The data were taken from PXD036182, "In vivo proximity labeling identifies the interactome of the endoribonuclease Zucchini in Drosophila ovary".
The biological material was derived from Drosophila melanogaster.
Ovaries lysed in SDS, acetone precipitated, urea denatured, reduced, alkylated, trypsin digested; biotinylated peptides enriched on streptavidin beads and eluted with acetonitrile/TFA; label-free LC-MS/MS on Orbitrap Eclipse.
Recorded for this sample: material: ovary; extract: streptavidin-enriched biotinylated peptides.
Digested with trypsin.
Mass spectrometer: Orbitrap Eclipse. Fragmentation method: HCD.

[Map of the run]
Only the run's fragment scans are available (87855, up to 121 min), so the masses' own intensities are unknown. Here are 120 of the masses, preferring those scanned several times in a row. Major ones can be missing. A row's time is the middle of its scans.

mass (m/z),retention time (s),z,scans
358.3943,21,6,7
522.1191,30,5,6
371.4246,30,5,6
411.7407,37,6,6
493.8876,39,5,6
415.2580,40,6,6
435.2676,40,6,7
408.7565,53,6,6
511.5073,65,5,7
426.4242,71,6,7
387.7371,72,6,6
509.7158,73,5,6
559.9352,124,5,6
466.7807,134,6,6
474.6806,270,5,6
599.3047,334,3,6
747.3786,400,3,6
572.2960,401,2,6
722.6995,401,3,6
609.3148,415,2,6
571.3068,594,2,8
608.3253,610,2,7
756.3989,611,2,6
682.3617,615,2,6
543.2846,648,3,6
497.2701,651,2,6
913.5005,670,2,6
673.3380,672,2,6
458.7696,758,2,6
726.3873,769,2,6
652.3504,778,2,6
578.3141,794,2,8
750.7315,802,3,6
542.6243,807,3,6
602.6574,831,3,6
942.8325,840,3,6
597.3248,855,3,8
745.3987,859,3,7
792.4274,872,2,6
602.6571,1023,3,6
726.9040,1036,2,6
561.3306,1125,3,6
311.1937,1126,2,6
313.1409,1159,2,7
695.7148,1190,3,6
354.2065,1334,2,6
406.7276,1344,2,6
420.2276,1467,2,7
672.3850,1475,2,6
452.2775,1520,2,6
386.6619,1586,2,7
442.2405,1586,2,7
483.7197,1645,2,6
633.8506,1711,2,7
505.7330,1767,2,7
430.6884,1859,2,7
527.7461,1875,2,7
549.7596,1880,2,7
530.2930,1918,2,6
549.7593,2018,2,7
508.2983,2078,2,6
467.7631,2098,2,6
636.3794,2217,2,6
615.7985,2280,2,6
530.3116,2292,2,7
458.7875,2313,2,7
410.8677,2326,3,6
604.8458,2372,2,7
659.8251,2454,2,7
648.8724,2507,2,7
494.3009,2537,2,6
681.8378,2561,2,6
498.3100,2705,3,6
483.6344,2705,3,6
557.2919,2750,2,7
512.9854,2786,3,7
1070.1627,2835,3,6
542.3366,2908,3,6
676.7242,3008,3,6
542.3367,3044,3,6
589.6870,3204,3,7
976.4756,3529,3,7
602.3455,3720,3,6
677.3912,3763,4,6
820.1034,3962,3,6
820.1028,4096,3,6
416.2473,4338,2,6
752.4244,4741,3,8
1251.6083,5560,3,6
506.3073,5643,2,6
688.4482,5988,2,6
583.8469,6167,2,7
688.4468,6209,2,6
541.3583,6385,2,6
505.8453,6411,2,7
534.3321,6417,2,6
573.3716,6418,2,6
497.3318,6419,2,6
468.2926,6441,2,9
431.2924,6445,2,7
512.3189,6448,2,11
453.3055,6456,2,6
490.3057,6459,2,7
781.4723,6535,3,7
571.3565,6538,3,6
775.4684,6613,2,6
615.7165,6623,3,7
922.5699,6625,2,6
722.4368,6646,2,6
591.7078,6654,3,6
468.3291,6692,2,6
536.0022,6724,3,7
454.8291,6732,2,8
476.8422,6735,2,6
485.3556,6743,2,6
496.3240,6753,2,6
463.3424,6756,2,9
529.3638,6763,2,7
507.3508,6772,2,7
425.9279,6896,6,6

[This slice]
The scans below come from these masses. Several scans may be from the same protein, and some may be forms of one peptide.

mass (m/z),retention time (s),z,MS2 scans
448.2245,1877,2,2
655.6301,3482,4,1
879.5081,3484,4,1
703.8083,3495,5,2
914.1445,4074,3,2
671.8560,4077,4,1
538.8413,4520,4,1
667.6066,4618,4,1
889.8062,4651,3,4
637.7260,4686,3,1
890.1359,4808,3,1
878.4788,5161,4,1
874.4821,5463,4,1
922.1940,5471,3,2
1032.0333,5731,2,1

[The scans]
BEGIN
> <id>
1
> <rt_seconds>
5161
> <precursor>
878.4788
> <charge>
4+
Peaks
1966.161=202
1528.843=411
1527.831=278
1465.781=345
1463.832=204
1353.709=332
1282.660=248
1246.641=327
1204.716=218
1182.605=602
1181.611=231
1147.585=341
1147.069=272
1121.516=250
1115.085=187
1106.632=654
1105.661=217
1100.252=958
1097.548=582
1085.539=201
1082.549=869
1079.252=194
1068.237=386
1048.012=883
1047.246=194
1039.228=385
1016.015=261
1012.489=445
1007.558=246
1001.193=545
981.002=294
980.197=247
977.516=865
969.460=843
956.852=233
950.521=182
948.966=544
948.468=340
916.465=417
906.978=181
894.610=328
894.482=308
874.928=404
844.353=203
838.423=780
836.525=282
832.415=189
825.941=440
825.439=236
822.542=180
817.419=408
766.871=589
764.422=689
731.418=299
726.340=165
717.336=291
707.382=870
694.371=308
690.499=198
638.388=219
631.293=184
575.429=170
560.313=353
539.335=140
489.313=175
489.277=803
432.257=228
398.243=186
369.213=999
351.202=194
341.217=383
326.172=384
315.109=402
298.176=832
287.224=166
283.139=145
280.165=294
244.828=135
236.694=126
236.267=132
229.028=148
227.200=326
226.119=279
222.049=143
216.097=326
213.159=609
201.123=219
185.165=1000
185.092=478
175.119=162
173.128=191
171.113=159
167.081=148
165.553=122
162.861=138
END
Suggested sequence: VLPSIAPEVLKAVVAQFDAGELITQREM[Oxidation]VSQR [high]
Protein: Prohibitin 1 (Phb1, P24156)
Peak assignments: 175.119 = y1 | 185.165 = a2 | 213.159 = b2 | 280.165 = internal LPS-18 | 298.176 = internal LPS | 326.172 = internal PEV | 341.217 = internal AVVA | 369.213 = internal PSIA | 489.277 = y4 | 638.388 = internal PEVLKA | 817.419 = y14^2 | 825.439 = y30^4 | 874.928 = y15^2 | 916.465 = y16-64^2 | 948.468 = y16^2 | 948.966 = y16^2 isotope | 977.516 = y26^3 | 1001.193 = y27^3 | 1012.489 = y17^2 | 1016.015 = y18-64^2 | 1048.012 = y18^2 | 1097.548 = y19^2 | 1100.252 = y30^3 | 1115.085 = y20-64^2 | 1147.069 = y20^2 | 1182.605 = y21^2 | 1246.641 = y22^2 | 1465.781 = y26^2

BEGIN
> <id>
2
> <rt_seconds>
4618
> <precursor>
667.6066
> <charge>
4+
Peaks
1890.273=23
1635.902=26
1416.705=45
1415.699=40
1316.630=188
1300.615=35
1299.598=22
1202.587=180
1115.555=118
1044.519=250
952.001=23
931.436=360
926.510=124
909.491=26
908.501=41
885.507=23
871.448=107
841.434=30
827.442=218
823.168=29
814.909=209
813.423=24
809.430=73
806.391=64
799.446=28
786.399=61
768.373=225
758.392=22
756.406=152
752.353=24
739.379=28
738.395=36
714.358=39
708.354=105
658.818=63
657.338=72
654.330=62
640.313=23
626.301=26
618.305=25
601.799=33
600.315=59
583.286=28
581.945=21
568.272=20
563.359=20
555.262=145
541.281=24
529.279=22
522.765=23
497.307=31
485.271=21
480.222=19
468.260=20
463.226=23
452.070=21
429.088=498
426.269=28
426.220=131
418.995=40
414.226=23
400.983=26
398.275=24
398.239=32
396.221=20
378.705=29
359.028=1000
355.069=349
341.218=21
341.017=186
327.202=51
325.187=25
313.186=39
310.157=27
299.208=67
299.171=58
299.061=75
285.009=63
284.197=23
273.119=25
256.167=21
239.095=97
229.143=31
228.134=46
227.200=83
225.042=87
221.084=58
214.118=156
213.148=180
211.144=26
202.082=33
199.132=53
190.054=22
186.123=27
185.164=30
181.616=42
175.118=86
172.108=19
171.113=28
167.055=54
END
Suggested sequence: IGQMGLGVAVLGGVVNSALYNVEGGHR [very high]
Protein: Prohibitin 1 (Phb1, P24156)
Peak assignments: 171.113 = b2 | 175.118 = y1 | 186.123 = internal VN-28 | 202.082 = internal NS | 214.118 = internal VN | 228.134 = internal GLG | 256.167 = internal GVV | 273.119 = internal NSA | 284.197 = internal AVL | 299.171 = b3 | 313.186 = internal VVN | 327.202 = internal GLGV | 341.218 = internal LGVA | 426.220 = y4 | 522.765 = y9^2 | 555.262 = y5 | 583.286 = b6-17 | 600.315 = b6 | 601.799 = y11^2 | 640.313 = b7-17 | 654.330 = y6 | 657.338 = b7 | 658.818 = y12^2 | 708.354 = y13^2 | 738.395 = b8-18 | 739.379 = b8-17 | 756.406 = b8 | 768.373 = y7 | 786.399 = y15^2 | 799.446 = a9 | 806.391 = y16-17^2 | 809.430 = b9-18 | 814.909 = y16^2 | 827.442 = b9 | 871.448 = y17^2 | 908.501 = b10-18 | 909.491 = b10-17 | 926.510 = b10 | 931.436 = y8 | 1044.519 = y9 | 1115.555 = y10 | 1202.587 = y11 | 1299.598 = y12-17 | 1316.630 = y12 | 1415.699 = y13 | 1416.705 = y13 isotope

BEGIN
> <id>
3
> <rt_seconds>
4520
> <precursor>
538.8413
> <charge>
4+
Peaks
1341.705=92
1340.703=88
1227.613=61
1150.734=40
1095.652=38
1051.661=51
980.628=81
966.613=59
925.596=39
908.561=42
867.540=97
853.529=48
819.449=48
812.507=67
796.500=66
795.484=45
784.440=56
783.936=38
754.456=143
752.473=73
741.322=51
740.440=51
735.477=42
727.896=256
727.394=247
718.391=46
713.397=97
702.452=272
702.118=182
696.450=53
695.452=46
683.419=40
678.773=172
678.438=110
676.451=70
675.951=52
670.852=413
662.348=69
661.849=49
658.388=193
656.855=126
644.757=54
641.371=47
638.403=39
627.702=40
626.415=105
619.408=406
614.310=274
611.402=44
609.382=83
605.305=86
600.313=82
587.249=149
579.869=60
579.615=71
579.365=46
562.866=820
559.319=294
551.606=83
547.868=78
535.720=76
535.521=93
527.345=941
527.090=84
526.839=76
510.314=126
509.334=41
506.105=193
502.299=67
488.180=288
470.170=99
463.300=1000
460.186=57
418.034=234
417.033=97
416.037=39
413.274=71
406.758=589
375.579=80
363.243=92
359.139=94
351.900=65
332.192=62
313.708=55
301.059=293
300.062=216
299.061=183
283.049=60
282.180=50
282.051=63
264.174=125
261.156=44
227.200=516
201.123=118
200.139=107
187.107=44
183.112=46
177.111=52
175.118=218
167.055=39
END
Suggested sequence: IKTLAVKAIGVITSVVGGLAGGK [high]
Protein: Chloride channel protein (ClC-b, Q7JZ25)
Peak assignments: 187.107 = y2-17 | 261.156 = y3 | 332.192 = y4 | 502.299 = y6 | 547.868 = b11^2 | 559.319 = y7 | 626.415 = b6 | 658.388 = y8

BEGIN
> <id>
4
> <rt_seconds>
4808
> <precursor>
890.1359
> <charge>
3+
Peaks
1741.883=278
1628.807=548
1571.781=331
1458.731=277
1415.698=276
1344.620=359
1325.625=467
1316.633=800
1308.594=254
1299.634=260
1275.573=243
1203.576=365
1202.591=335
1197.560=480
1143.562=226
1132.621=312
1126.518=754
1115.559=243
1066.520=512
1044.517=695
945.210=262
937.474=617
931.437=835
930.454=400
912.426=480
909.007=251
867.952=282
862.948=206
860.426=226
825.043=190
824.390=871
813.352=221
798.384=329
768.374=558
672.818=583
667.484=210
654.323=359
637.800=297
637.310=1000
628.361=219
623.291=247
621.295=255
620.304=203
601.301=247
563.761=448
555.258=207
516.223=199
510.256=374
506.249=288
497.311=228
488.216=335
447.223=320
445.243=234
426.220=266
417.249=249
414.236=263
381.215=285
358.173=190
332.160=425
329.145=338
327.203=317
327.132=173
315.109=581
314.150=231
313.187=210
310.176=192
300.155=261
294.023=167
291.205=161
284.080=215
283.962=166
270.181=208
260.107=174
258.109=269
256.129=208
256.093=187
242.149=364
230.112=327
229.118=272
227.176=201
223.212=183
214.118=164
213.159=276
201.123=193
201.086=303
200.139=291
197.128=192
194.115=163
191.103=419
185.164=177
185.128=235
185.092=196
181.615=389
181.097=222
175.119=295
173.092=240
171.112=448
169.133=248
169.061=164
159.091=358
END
Compared with scan 2, the neutral mass is about 0.99 Da heavier. Recurring here: that scan's y6, y7, y8, y9, y10, y11, y12 and y13. Moved by the same mass: scan 2's b3 to 300.155, b6 to 601.301.
Suggested sequence: IGQ[Deamidated]MGLGVAVLGGVVNSALYNVEGGHR [very high]
Protein: Prohibitin 1 (Phb1, P24156)
Peak assignments: 171.112 = b2 | 175.119 = y1 | 214.118 = internal GGV | 270.181 = internal LGV | 300.155 = b3 | 313.187 = internal VVN | 327.203 = internal GLGV | 426.220 = y4 | 488.216 = b5 | 555.258 = y5 | 601.301 = b6 | 637.310 = y6-17 | 654.323 = y6 | 768.374 = y7 | 931.437 = y8 | 1044.517 = y9 | 1115.559 = y10 | 1202.591 = y11 | 1316.633 = y12 | 1415.698 = y13 | 1571.781 = y15 | 1628.807 = y16 | 1741.883 = y17

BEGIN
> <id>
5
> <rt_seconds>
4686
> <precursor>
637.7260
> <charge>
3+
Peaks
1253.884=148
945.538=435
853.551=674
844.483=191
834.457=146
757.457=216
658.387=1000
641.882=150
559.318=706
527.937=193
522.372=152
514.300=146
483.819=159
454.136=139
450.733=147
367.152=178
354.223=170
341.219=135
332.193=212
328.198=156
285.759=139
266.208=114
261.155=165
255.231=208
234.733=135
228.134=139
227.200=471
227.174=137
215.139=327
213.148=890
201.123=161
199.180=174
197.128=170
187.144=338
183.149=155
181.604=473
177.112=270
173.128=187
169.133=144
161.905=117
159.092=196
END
Against scan 3, the neutral mass is about 241.18 Da lighter. Recurring here: scan 3's y3, y4, y7 and y8.
Suggested sequence: TLAVKAIGVITSVVGGLAGGK [high]
Protein: Chloride channel protein (ClC-b, Q7JZ25)
Peak assignments: 187.144 = a2 | 197.128 = b2-18 | 215.139 = b2 | 228.134 = internal GGL | 261.155 = y3 | 332.193 = y4 | 341.219 = internal AIGV | 483.819 = b10^2 | 559.318 = y7 | 658.387 = y8 | 757.457 = y9 | 844.483 = y10 | 853.551 = b9 | 945.538 = y11

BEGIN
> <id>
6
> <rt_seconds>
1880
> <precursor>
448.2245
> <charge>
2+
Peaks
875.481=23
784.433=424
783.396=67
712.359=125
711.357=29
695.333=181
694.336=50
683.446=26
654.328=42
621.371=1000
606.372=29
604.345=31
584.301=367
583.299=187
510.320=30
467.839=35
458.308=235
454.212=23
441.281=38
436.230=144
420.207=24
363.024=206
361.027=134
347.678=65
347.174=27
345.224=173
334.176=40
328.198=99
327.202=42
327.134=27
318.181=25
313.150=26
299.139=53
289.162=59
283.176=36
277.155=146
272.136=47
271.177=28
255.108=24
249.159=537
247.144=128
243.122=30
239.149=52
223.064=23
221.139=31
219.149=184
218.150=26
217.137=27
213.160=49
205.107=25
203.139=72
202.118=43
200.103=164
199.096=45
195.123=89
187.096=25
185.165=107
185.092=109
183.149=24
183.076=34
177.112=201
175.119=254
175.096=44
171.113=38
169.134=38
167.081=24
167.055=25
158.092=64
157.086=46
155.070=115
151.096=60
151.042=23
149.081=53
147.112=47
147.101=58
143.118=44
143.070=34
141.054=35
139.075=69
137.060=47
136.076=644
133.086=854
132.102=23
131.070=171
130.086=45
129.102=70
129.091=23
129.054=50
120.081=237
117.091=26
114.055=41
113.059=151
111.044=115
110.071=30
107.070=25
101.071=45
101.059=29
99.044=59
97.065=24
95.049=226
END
Suggested sequence: [Acetyl]-AAQFFNR [high]
Protein: Prohibitin 1 (Phb1, P24156)
Peak assignments: 101.071 = Imm-Q | 114.055 = b1 | 120.081 = Imm-F | 158.092 = y1-17 | 167.081 = b2-18 | 175.119 = y1 | 185.092 = b2 | 272.136 = y2-17 | 289.162 = y2 | 313.150 = b3 | 436.230 = y3 | 583.299 = y4 | 694.336 = y5-17 | 711.357 = y5

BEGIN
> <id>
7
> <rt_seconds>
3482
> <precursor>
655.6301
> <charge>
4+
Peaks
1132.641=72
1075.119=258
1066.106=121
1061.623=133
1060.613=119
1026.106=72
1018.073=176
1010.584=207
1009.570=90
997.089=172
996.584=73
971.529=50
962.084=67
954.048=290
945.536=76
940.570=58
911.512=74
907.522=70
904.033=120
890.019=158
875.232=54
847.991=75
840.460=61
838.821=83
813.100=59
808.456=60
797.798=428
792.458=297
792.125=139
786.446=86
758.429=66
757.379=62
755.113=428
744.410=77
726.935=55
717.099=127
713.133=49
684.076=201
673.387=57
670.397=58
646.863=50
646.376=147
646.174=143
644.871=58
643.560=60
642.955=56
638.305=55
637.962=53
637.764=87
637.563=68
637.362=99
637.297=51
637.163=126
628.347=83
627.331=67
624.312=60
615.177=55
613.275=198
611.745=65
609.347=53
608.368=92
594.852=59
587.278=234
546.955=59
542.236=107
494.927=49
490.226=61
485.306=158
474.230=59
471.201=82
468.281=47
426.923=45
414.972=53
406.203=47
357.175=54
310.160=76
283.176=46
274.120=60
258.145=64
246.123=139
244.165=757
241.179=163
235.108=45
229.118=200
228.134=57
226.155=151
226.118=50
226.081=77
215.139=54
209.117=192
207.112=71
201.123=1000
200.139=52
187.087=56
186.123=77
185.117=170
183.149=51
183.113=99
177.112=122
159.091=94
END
Suggested sequence: DLQNVNITLRILYRPIPDQLPK [very high]
Protein: Prohibitin 1 (Phb1, P24156)
Peak assignments: 201.123 = a2 | 226.155 = y2-18 | 229.118 = b2 | 244.165 = y2 | 357.175 = b3 | 468.281 = y4-17 | 485.306 = y4 | 608.368 = y15^3 | 684.076 = y17^3 | 717.099 = y18^3 | 726.935 = y12^2 | 755.113 = y19^3 | 792.458 = y7-18 | 797.798 = y20^3 | 847.991 = b14-18^2 | 907.522 = y8 | 1010.584 = b17^2

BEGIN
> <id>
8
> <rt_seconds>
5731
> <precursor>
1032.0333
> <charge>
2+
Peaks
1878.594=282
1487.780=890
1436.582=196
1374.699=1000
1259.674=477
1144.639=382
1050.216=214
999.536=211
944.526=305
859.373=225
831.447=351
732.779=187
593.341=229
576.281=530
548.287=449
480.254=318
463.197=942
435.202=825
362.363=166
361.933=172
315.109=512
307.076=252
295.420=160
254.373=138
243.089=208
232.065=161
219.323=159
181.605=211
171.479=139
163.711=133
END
Suggested sequence: [Gln->pyro-Glu]-QFGFILDDISLTHLTFGR [very high]
Protein: Prohibitin 1 (Phb1, P24156)
Peak assignments: 435.202 = a4 | 463.197 = b4 | 480.254 = y4 | 548.287 = a5 | 576.281 = b5 | 593.341 = y5 | 831.447 = y7 | 944.526 = y8 | 1144.639 = y10 | 1259.674 = y11 | 1374.699 = y12 | 1487.780 = y13

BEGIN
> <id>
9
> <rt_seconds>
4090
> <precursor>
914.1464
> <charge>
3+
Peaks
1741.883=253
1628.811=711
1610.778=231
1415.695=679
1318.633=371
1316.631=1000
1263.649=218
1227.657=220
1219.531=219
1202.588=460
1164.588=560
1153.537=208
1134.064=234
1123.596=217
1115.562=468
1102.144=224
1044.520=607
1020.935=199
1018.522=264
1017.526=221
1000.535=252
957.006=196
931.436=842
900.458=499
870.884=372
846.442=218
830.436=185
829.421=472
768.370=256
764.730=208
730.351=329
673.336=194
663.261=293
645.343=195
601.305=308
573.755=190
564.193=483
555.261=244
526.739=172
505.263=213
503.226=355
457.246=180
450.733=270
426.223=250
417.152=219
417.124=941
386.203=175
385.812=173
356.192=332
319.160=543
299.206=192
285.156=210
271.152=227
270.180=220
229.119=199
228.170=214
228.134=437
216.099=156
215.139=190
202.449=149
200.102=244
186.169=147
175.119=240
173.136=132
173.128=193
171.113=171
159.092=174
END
Relative to scan 2, the neutral mass is about 73.02 Da heavier. Shared peaks include scan 2's y5, y7, y8, y9, y10, y11, y12 and y13. Moved by the same mass: scan 2's b6 to 673.336, b7 to 730.351, b8 to 829.421, b9 to 900.458.
Suggested sequence: [Carbamidomethyl]-IGQM[Oxidation]GLGVAVLGGVVNSALYNVEGGHR [high]
Protein: Prohibitin 1 (Phb1, P24156)
Peak assignments: 171.113 = b1 | 175.119 = y1 | 228.134 = b2 | 229.119 = internal VE | 270.180 = internal LGV | 356.192 = b3 | 386.203 = internal NSAL | 426.223 = y4 | 503.226 = b4 | 555.261 = y5 | 673.336 = b6 | 730.351 = b7 | 768.370 = y7 | 829.421 = b8 | 900.458 = b9 | 931.436 = y8 | 1044.520 = y9 | 1115.562 = y10 | 1202.588 = y11 | 1316.631 = y12 | 1415.695 = y13 | 1628.811 = y16 | 1741.883 = y17

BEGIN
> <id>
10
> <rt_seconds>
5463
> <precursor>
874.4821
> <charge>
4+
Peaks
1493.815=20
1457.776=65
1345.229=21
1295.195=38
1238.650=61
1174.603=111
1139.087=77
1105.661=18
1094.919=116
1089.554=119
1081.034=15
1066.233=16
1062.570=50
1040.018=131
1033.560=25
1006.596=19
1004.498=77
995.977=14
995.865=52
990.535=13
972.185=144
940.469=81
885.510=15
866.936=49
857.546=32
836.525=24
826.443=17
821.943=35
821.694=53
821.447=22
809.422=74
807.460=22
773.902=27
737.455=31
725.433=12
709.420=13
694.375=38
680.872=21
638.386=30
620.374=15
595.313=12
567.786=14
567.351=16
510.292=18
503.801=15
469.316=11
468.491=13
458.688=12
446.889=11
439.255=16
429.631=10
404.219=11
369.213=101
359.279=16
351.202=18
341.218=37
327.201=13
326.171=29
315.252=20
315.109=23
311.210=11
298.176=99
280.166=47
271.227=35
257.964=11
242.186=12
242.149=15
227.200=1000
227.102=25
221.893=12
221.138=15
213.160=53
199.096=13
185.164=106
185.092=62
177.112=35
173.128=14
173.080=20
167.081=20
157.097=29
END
Against scan 1, the neutral mass is about 15.99 Da lighter. The peaks in common include scan 1's b2. Moved by the same mass, divided by the ion's charge: scan 1's y14^2 to 809.422, y15^2 to 866.936, y16^2 to 940.469, y17^2 to 1004.498, y18^2 to 1040.018.
Suggested sequence: VLPSIAPEVLKAVVAQFDAGELITQREMVSQR [very high]
Protein: Prohibitin 1 (Phb1, P24156)
Peak assignments: 185.164 = a2 | 213.160 = b2 | 280.166 = internal LPS-18 | 298.176 = internal LPS | 326.171 = internal PEV | 341.218 = internal AVVA | 369.213 = internal PSIA | 439.255 = internal PEVL | 567.351 = internal PEVLK | 567.786 = y9^2 | 638.386 = internal PEVLKA | 680.872 = y11^2 | 773.902 = y13^2 | 807.460 = b8 | 809.422 = y14^2 | 821.447 = y30^4 | 821.694 = y30^4 isotope | 821.943 = y30^4 2nd isotope | 866.936 = y15^2 | 940.469 = y16^2 | 972.185 = y26^3 | 995.865 = y27^3 | 995.977 = y17-17^2 | 1004.498 = y17^2 | 1033.560 = y28^3 | 1040.018 = y18^2 | 1062.570 = y29^3 | 1081.034 = y19-17^2 | 1089.554 = y19^2 | 1094.919 = y30^3 | 1139.087 = y20^2 | 1174.603 = y21^2 | 1238.650 = y22^2 | 1295.195 = y23^2 | 1457.776 = y26^2

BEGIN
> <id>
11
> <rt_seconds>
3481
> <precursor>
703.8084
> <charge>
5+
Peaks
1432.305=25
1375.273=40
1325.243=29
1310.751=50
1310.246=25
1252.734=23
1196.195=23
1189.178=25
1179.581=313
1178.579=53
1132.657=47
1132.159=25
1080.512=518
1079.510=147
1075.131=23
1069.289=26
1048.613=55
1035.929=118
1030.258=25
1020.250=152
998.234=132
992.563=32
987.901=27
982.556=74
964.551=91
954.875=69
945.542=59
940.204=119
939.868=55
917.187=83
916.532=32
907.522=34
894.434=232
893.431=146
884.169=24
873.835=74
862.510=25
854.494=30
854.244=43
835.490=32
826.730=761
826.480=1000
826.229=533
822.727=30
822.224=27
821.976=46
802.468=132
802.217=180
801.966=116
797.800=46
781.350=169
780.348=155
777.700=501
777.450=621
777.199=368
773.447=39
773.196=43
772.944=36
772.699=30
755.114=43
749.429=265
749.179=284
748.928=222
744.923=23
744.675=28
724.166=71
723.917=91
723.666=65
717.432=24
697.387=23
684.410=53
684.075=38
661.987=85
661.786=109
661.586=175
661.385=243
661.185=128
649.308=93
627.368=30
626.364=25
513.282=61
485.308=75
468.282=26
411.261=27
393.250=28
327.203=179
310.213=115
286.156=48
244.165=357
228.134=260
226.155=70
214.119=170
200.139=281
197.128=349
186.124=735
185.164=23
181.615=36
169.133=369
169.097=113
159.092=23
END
Compared with scan 7, the neutral mass is about 895.51 Da heavier. The peaks in common include scan 7's y2, y4, y8, y17^3, y19^3 and y20^3.
Suggested sequence: NVPVITGSKDLQNVNITLRILYRPIPDQLPK [very high]
Protein: Prohibitin 1 (Phb1, P24156)
Peak assignments: 186.124 = a2 | 214.119 = b2 | 226.155 = y2-18 | 244.165 = y2 | 468.282 = y4-17 | 485.308 = y4 | 661.185 = y29^5 | 661.385 = y11-18^2 | 684.075 = y17^3 | 684.410 = y17^3 isotope | 697.387 = y6 | 755.114 = y19^3 | 797.800 = y20^3 | 835.490 = y21^3 | 873.835 = y22^3 | 907.522 = y8 | 916.532 = y23^3 | 940.204 = b25^3 | 945.542 = y24^3 | 964.551 = y25^3 | 998.234 = y26^3 | 1035.929 = y27^3 | 1132.159 = y19^2 | 1132.657 = y19^2 isotope | 1196.195 = y20^2 | 1252.734 = y21^2 | 1310.246 = y22^2 | 1310.751 = y22^2 isotope
Likely co-fragmented peptide: NIVWLMSNLC[Carbamidomethyl]R [z=2] - 228.134 = b2 | 327.203 = b3 | 513.282 = b4 | 626.364 = b5 | 649.308 = y5 | 780.348 = y6 | 893.431 = y7 | 1079.510 = y8 | 1178.579 = y9

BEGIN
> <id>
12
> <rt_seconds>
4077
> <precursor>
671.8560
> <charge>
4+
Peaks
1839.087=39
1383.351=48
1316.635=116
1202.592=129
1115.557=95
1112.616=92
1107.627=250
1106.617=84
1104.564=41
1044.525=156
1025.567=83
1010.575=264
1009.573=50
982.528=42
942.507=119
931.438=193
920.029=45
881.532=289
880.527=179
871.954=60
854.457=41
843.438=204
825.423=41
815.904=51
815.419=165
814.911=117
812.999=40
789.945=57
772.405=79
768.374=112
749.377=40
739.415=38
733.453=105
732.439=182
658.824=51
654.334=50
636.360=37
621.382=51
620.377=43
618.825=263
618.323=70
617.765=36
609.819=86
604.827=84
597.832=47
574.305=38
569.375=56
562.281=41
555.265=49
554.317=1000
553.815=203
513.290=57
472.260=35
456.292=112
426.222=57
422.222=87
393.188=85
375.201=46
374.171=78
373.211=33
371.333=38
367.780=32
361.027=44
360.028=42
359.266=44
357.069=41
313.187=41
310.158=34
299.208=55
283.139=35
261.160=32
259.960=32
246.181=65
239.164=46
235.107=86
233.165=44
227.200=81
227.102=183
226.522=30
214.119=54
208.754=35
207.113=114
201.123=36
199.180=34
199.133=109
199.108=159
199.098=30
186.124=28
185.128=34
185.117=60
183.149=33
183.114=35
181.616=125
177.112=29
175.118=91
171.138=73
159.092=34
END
Suggested sequence: IGQM[Oxidation]GLGVAVLGGVVNSALYNVEGGHR picked at isotope +1 [very high]
Protein: Prohibitin 1 (Phb1, P24156)
Peak assignments: 175.118 = y1 | 214.119 = internal GGV | 313.187 = internal VVN | 426.222 = y4 | 555.265 = y5 | 654.334 = y6 | 658.824 = y12^2 | 749.377 = y14-17^2 | 768.374 = y7 | 772.405 = b8 | 814.911 = y16^2 | 815.419 = y16^2 isotope | 825.423 = b9-18 | 843.438 = b9 | 931.438 = y8 | 942.507 = b10 | 1044.525 = y9 | 1112.616 = b12 | 1115.557 = y10 | 1202.592 = y11 | 1316.635 = y12

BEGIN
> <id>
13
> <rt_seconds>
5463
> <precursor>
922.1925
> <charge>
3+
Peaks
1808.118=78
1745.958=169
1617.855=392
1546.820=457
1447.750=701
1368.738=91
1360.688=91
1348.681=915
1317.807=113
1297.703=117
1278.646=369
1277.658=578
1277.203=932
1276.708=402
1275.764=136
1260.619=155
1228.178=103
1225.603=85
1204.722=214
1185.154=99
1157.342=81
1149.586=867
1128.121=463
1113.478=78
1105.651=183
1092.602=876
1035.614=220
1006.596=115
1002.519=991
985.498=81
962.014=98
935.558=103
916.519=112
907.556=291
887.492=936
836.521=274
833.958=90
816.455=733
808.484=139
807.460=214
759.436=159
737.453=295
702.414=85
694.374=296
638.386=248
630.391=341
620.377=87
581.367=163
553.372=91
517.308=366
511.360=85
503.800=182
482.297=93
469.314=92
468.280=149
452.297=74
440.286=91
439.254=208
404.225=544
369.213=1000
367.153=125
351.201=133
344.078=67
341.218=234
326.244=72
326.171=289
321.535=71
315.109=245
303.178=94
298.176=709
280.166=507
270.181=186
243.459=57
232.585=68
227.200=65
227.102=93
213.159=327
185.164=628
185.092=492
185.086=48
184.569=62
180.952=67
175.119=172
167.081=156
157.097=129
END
Relative to scan 10, this peptide measures about 730.34 Da lighter. Recurring here: scan 10's b2 and b8. Shifted by that mass, divided by the ion's charge: scan 10's y26^2 to 1092.602 (y20^2 here).
Suggested sequence: VLPSIAPEVLKAVVAQFDAGELITQR [very high]
Protein: Prohibitin 1 (Phb1, P24156)
Peak assignments: 157.097 = internal PS-28 | 167.081 = internal PS-18 | 175.119 = y1 | 185.092 = internal PS | 185.164 = a2 | 213.159 = b2 | 227.102 = internal PE | 270.181 = internal AVV | 280.166 = internal LPS-18 | 298.176 = internal LPS | 303.178 = y2 | 326.171 = internal PEV | 341.218 = internal AVVA | 369.213 = internal PSIA | 404.225 = y3 | 439.254 = internal PEVL | 517.308 = y4 | 553.372 = a6 | 581.367 = b6 | 630.391 = y5 | 638.386 = internal PEVLKA | 759.436 = y6 | 807.460 = b8 | 808.484 = b16^2 | 816.455 = y7 | 887.492 = y8 | 916.519 = p-17^3 | 985.498 = y9-17 | 1002.519 = y9 | 1092.602 = y20^2 | 1128.121 = y21^2 | 1149.586 = y10 | 1228.178 = y23^2 | 1260.619 = y11-17 | 1276.708 = y24^2 | 1277.203 = y24^2 isotope | 1317.807 = b13 | 1348.681 = y12 | 1447.750 = y13 | 1546.820 = y14 | 1617.855 = y15 | 1745.958 = y16

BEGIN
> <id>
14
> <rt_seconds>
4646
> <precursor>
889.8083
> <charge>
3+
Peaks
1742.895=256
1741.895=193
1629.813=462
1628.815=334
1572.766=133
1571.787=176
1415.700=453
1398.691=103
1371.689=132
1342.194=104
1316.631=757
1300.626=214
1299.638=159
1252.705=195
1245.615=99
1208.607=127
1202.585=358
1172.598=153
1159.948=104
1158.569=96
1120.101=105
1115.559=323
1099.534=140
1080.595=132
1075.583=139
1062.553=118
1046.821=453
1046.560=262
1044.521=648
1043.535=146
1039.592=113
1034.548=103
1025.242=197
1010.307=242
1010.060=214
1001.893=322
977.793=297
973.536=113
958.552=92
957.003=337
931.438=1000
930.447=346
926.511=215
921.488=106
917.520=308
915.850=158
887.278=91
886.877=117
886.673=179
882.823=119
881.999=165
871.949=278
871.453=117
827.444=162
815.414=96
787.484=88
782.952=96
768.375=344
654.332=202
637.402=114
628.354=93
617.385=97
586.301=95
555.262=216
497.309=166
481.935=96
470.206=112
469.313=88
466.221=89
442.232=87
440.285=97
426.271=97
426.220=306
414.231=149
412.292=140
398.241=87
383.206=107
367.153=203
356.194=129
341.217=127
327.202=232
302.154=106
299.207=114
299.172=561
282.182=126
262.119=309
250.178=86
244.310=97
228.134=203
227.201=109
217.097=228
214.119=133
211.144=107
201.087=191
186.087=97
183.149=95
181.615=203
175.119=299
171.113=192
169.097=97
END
The same neutral mass as scan 2, in a different charge state and at about the same time. Shared peaks include scan 2's y7, y8, y9, y10, y11, y12, y13 and y17^2.
Suggested sequence: IGQMGLGVAVLGGVVNSALYNVEGGHR [very high]
Protein: Prohibitin 1 (Phb1, P24156)
Peak assignments: 171.113 = b2 | 175.119 = y1 | 214.119 = internal GGV | 228.134 = internal GLG | 299.172 = b3 | 302.154 = internal MGL | 327.202 = internal GLGV | 341.217 = internal LGVA | 426.220 = y4 | 466.221 = y8^2 | 470.206 = b5-17 | 555.262 = y5 | 654.332 = y6 | 768.375 = y7 | 827.444 = b9 | 871.453 = y17^2 | 926.511 = b10 | 931.438 = y8 | 1034.548 = y21^2 | 1039.592 = b11 | 1044.521 = y9 | 1115.559 = y10 | 1202.585 = y11 | 1252.705 = b14 | 1316.631 = y12 | 1415.700 = y13 | 1571.787 = y15 | 1628.815 = y16 | 1629.813 = y16 isotope | 1741.895 = y17 | 1742.895 = y17 isotope

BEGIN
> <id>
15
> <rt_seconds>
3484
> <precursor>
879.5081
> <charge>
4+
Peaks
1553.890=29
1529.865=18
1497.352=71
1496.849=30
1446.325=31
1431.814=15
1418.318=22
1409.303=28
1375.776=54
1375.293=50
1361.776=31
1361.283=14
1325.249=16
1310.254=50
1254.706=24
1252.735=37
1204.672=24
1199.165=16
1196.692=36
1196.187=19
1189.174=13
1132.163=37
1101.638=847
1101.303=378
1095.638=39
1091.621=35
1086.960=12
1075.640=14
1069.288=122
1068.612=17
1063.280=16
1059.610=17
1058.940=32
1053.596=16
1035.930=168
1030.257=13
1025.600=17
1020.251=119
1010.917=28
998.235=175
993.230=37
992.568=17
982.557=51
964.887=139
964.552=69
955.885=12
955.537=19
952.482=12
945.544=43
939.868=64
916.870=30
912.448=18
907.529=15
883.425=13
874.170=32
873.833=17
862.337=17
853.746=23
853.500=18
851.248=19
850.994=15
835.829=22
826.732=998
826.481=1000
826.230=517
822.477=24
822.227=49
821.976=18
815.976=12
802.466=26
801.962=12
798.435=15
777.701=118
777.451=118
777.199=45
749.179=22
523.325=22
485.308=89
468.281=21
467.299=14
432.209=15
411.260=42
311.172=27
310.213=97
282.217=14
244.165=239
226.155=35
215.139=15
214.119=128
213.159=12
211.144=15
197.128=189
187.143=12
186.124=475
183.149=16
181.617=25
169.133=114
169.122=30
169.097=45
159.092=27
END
Same neutral mass as scan 11, in a different charge state and at about the same time. Shared peaks include scan 11's y20^2, y21^2, y22^2, y22^3, y24^3, y25^3, y26^3 and y27^3.
Suggested sequence: NVPVITGSKDLQNVNITLRILYRPIPDQLPK [very high]
Protein: Prohibitin 1 (Phb1, P24156)
Peak assignments: 186.124 = a2 | 214.119 = b2 | 226.155 = y2-18 | 244.165 = y2 | 310.213 = internal PVI | 311.172 = b3 | 411.260 = internal PVIT | 467.299 = y4-18 | 468.281 = y4-17 | 485.308 = y4 | 523.325 = b5 | 801.962 = y28^4 | 826.230 = y29^4 | 826.481 = y29^4 isotope | 826.732 = y29^4 2nd isotope | 850.994 = y30^4 | 851.248 = y30^4 isotope | 873.833 = y22^3 | 874.170 = y22^3 isotope | 907.529 = y8 | 945.544 = y24^3 | 964.552 = y25^3 | 964.887 = y25^3 isotope | 998.235 = y26^3 | 1010.917 = b27^3 | 1025.600 = y17^2 | 1035.930 = y27^3 | 1053.596 = b28^3 | 1101.303 = y29^3 | 1101.638 = y29^3 isotope | 1132.163 = y19^2 | 1196.187 = y20^2 | 1196.692 = y20^2 isotope | 1252.735 = y21^2 | 1310.254 = y22^2 | 1409.303 = y24-17^2 | 1446.325 = y25^2 | 1496.849 = y26^2 | 1497.352 = y26^2 isotope

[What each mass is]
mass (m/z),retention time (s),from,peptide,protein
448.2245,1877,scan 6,[Acetyl]-AAQFFNR,Phb1
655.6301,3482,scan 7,DLQNVNITLRILYRPIPDQLPK,Phb1
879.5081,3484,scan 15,NVPVITGSKDLQNVNITLRILYRPIPDQLPK,Phb1
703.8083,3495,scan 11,NVPVITGSKDLQNVNITLRILYRPIPDQLPK,Phb1
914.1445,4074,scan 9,[Carbamidomethyl]-IGQM[Oxidation]GLGVAVLGGVVNSALYNVEGGHR,Phb1
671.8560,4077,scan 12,IGQM[Oxidation]GLGVAVLGGVVNSALYNVEGGHR picked at isotope +1,Phb1
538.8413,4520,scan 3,IKTLAVKAIGVITSVVGGLAGGK,ClC-b
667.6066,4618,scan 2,IGQMGLGVAVLGGVVNSALYNVEGGHR,Phb1
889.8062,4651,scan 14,IGQMGLGVAVLGGVVNSALYNVEGGHR,Phb1
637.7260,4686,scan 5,TLAVKAIGVITSVVGGLAGGK,ClC-b
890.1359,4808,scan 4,IGQ[Deamidated]MGLGVAVLGGVVNSALYNVEGGHR,Phb1
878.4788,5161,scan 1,VLPSIAPEVLKAVVAQFDAGELITQREM[Oxidation]VSQR,Phb1
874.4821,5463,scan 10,VLPSIAPEVLKAVVAQFDAGELITQREMVSQR,Phb1
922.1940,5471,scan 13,VLPSIAPEVLKAVVAQFDAGELITQR,Phb1
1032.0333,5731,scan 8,[Gln->pyro-Glu]-QFGFILDDISLTHLTFGR,Phb1

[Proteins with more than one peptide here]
- Scans 1, 2, 4, 6, 7, 8, 9, 10, 11, 12, 13, 14 and 15: 7 peptides of Prohibitin 1 (Phb1, P24156). These scans cover residues 2-35, 75-105, 118-149 and 160-177 of its 276 residues.
- Scans 3 and 5: 2 peptides of Chloride channel protein (ClC-b, Q7JZ25). These scans cover residues 250-272 of its 813 residues.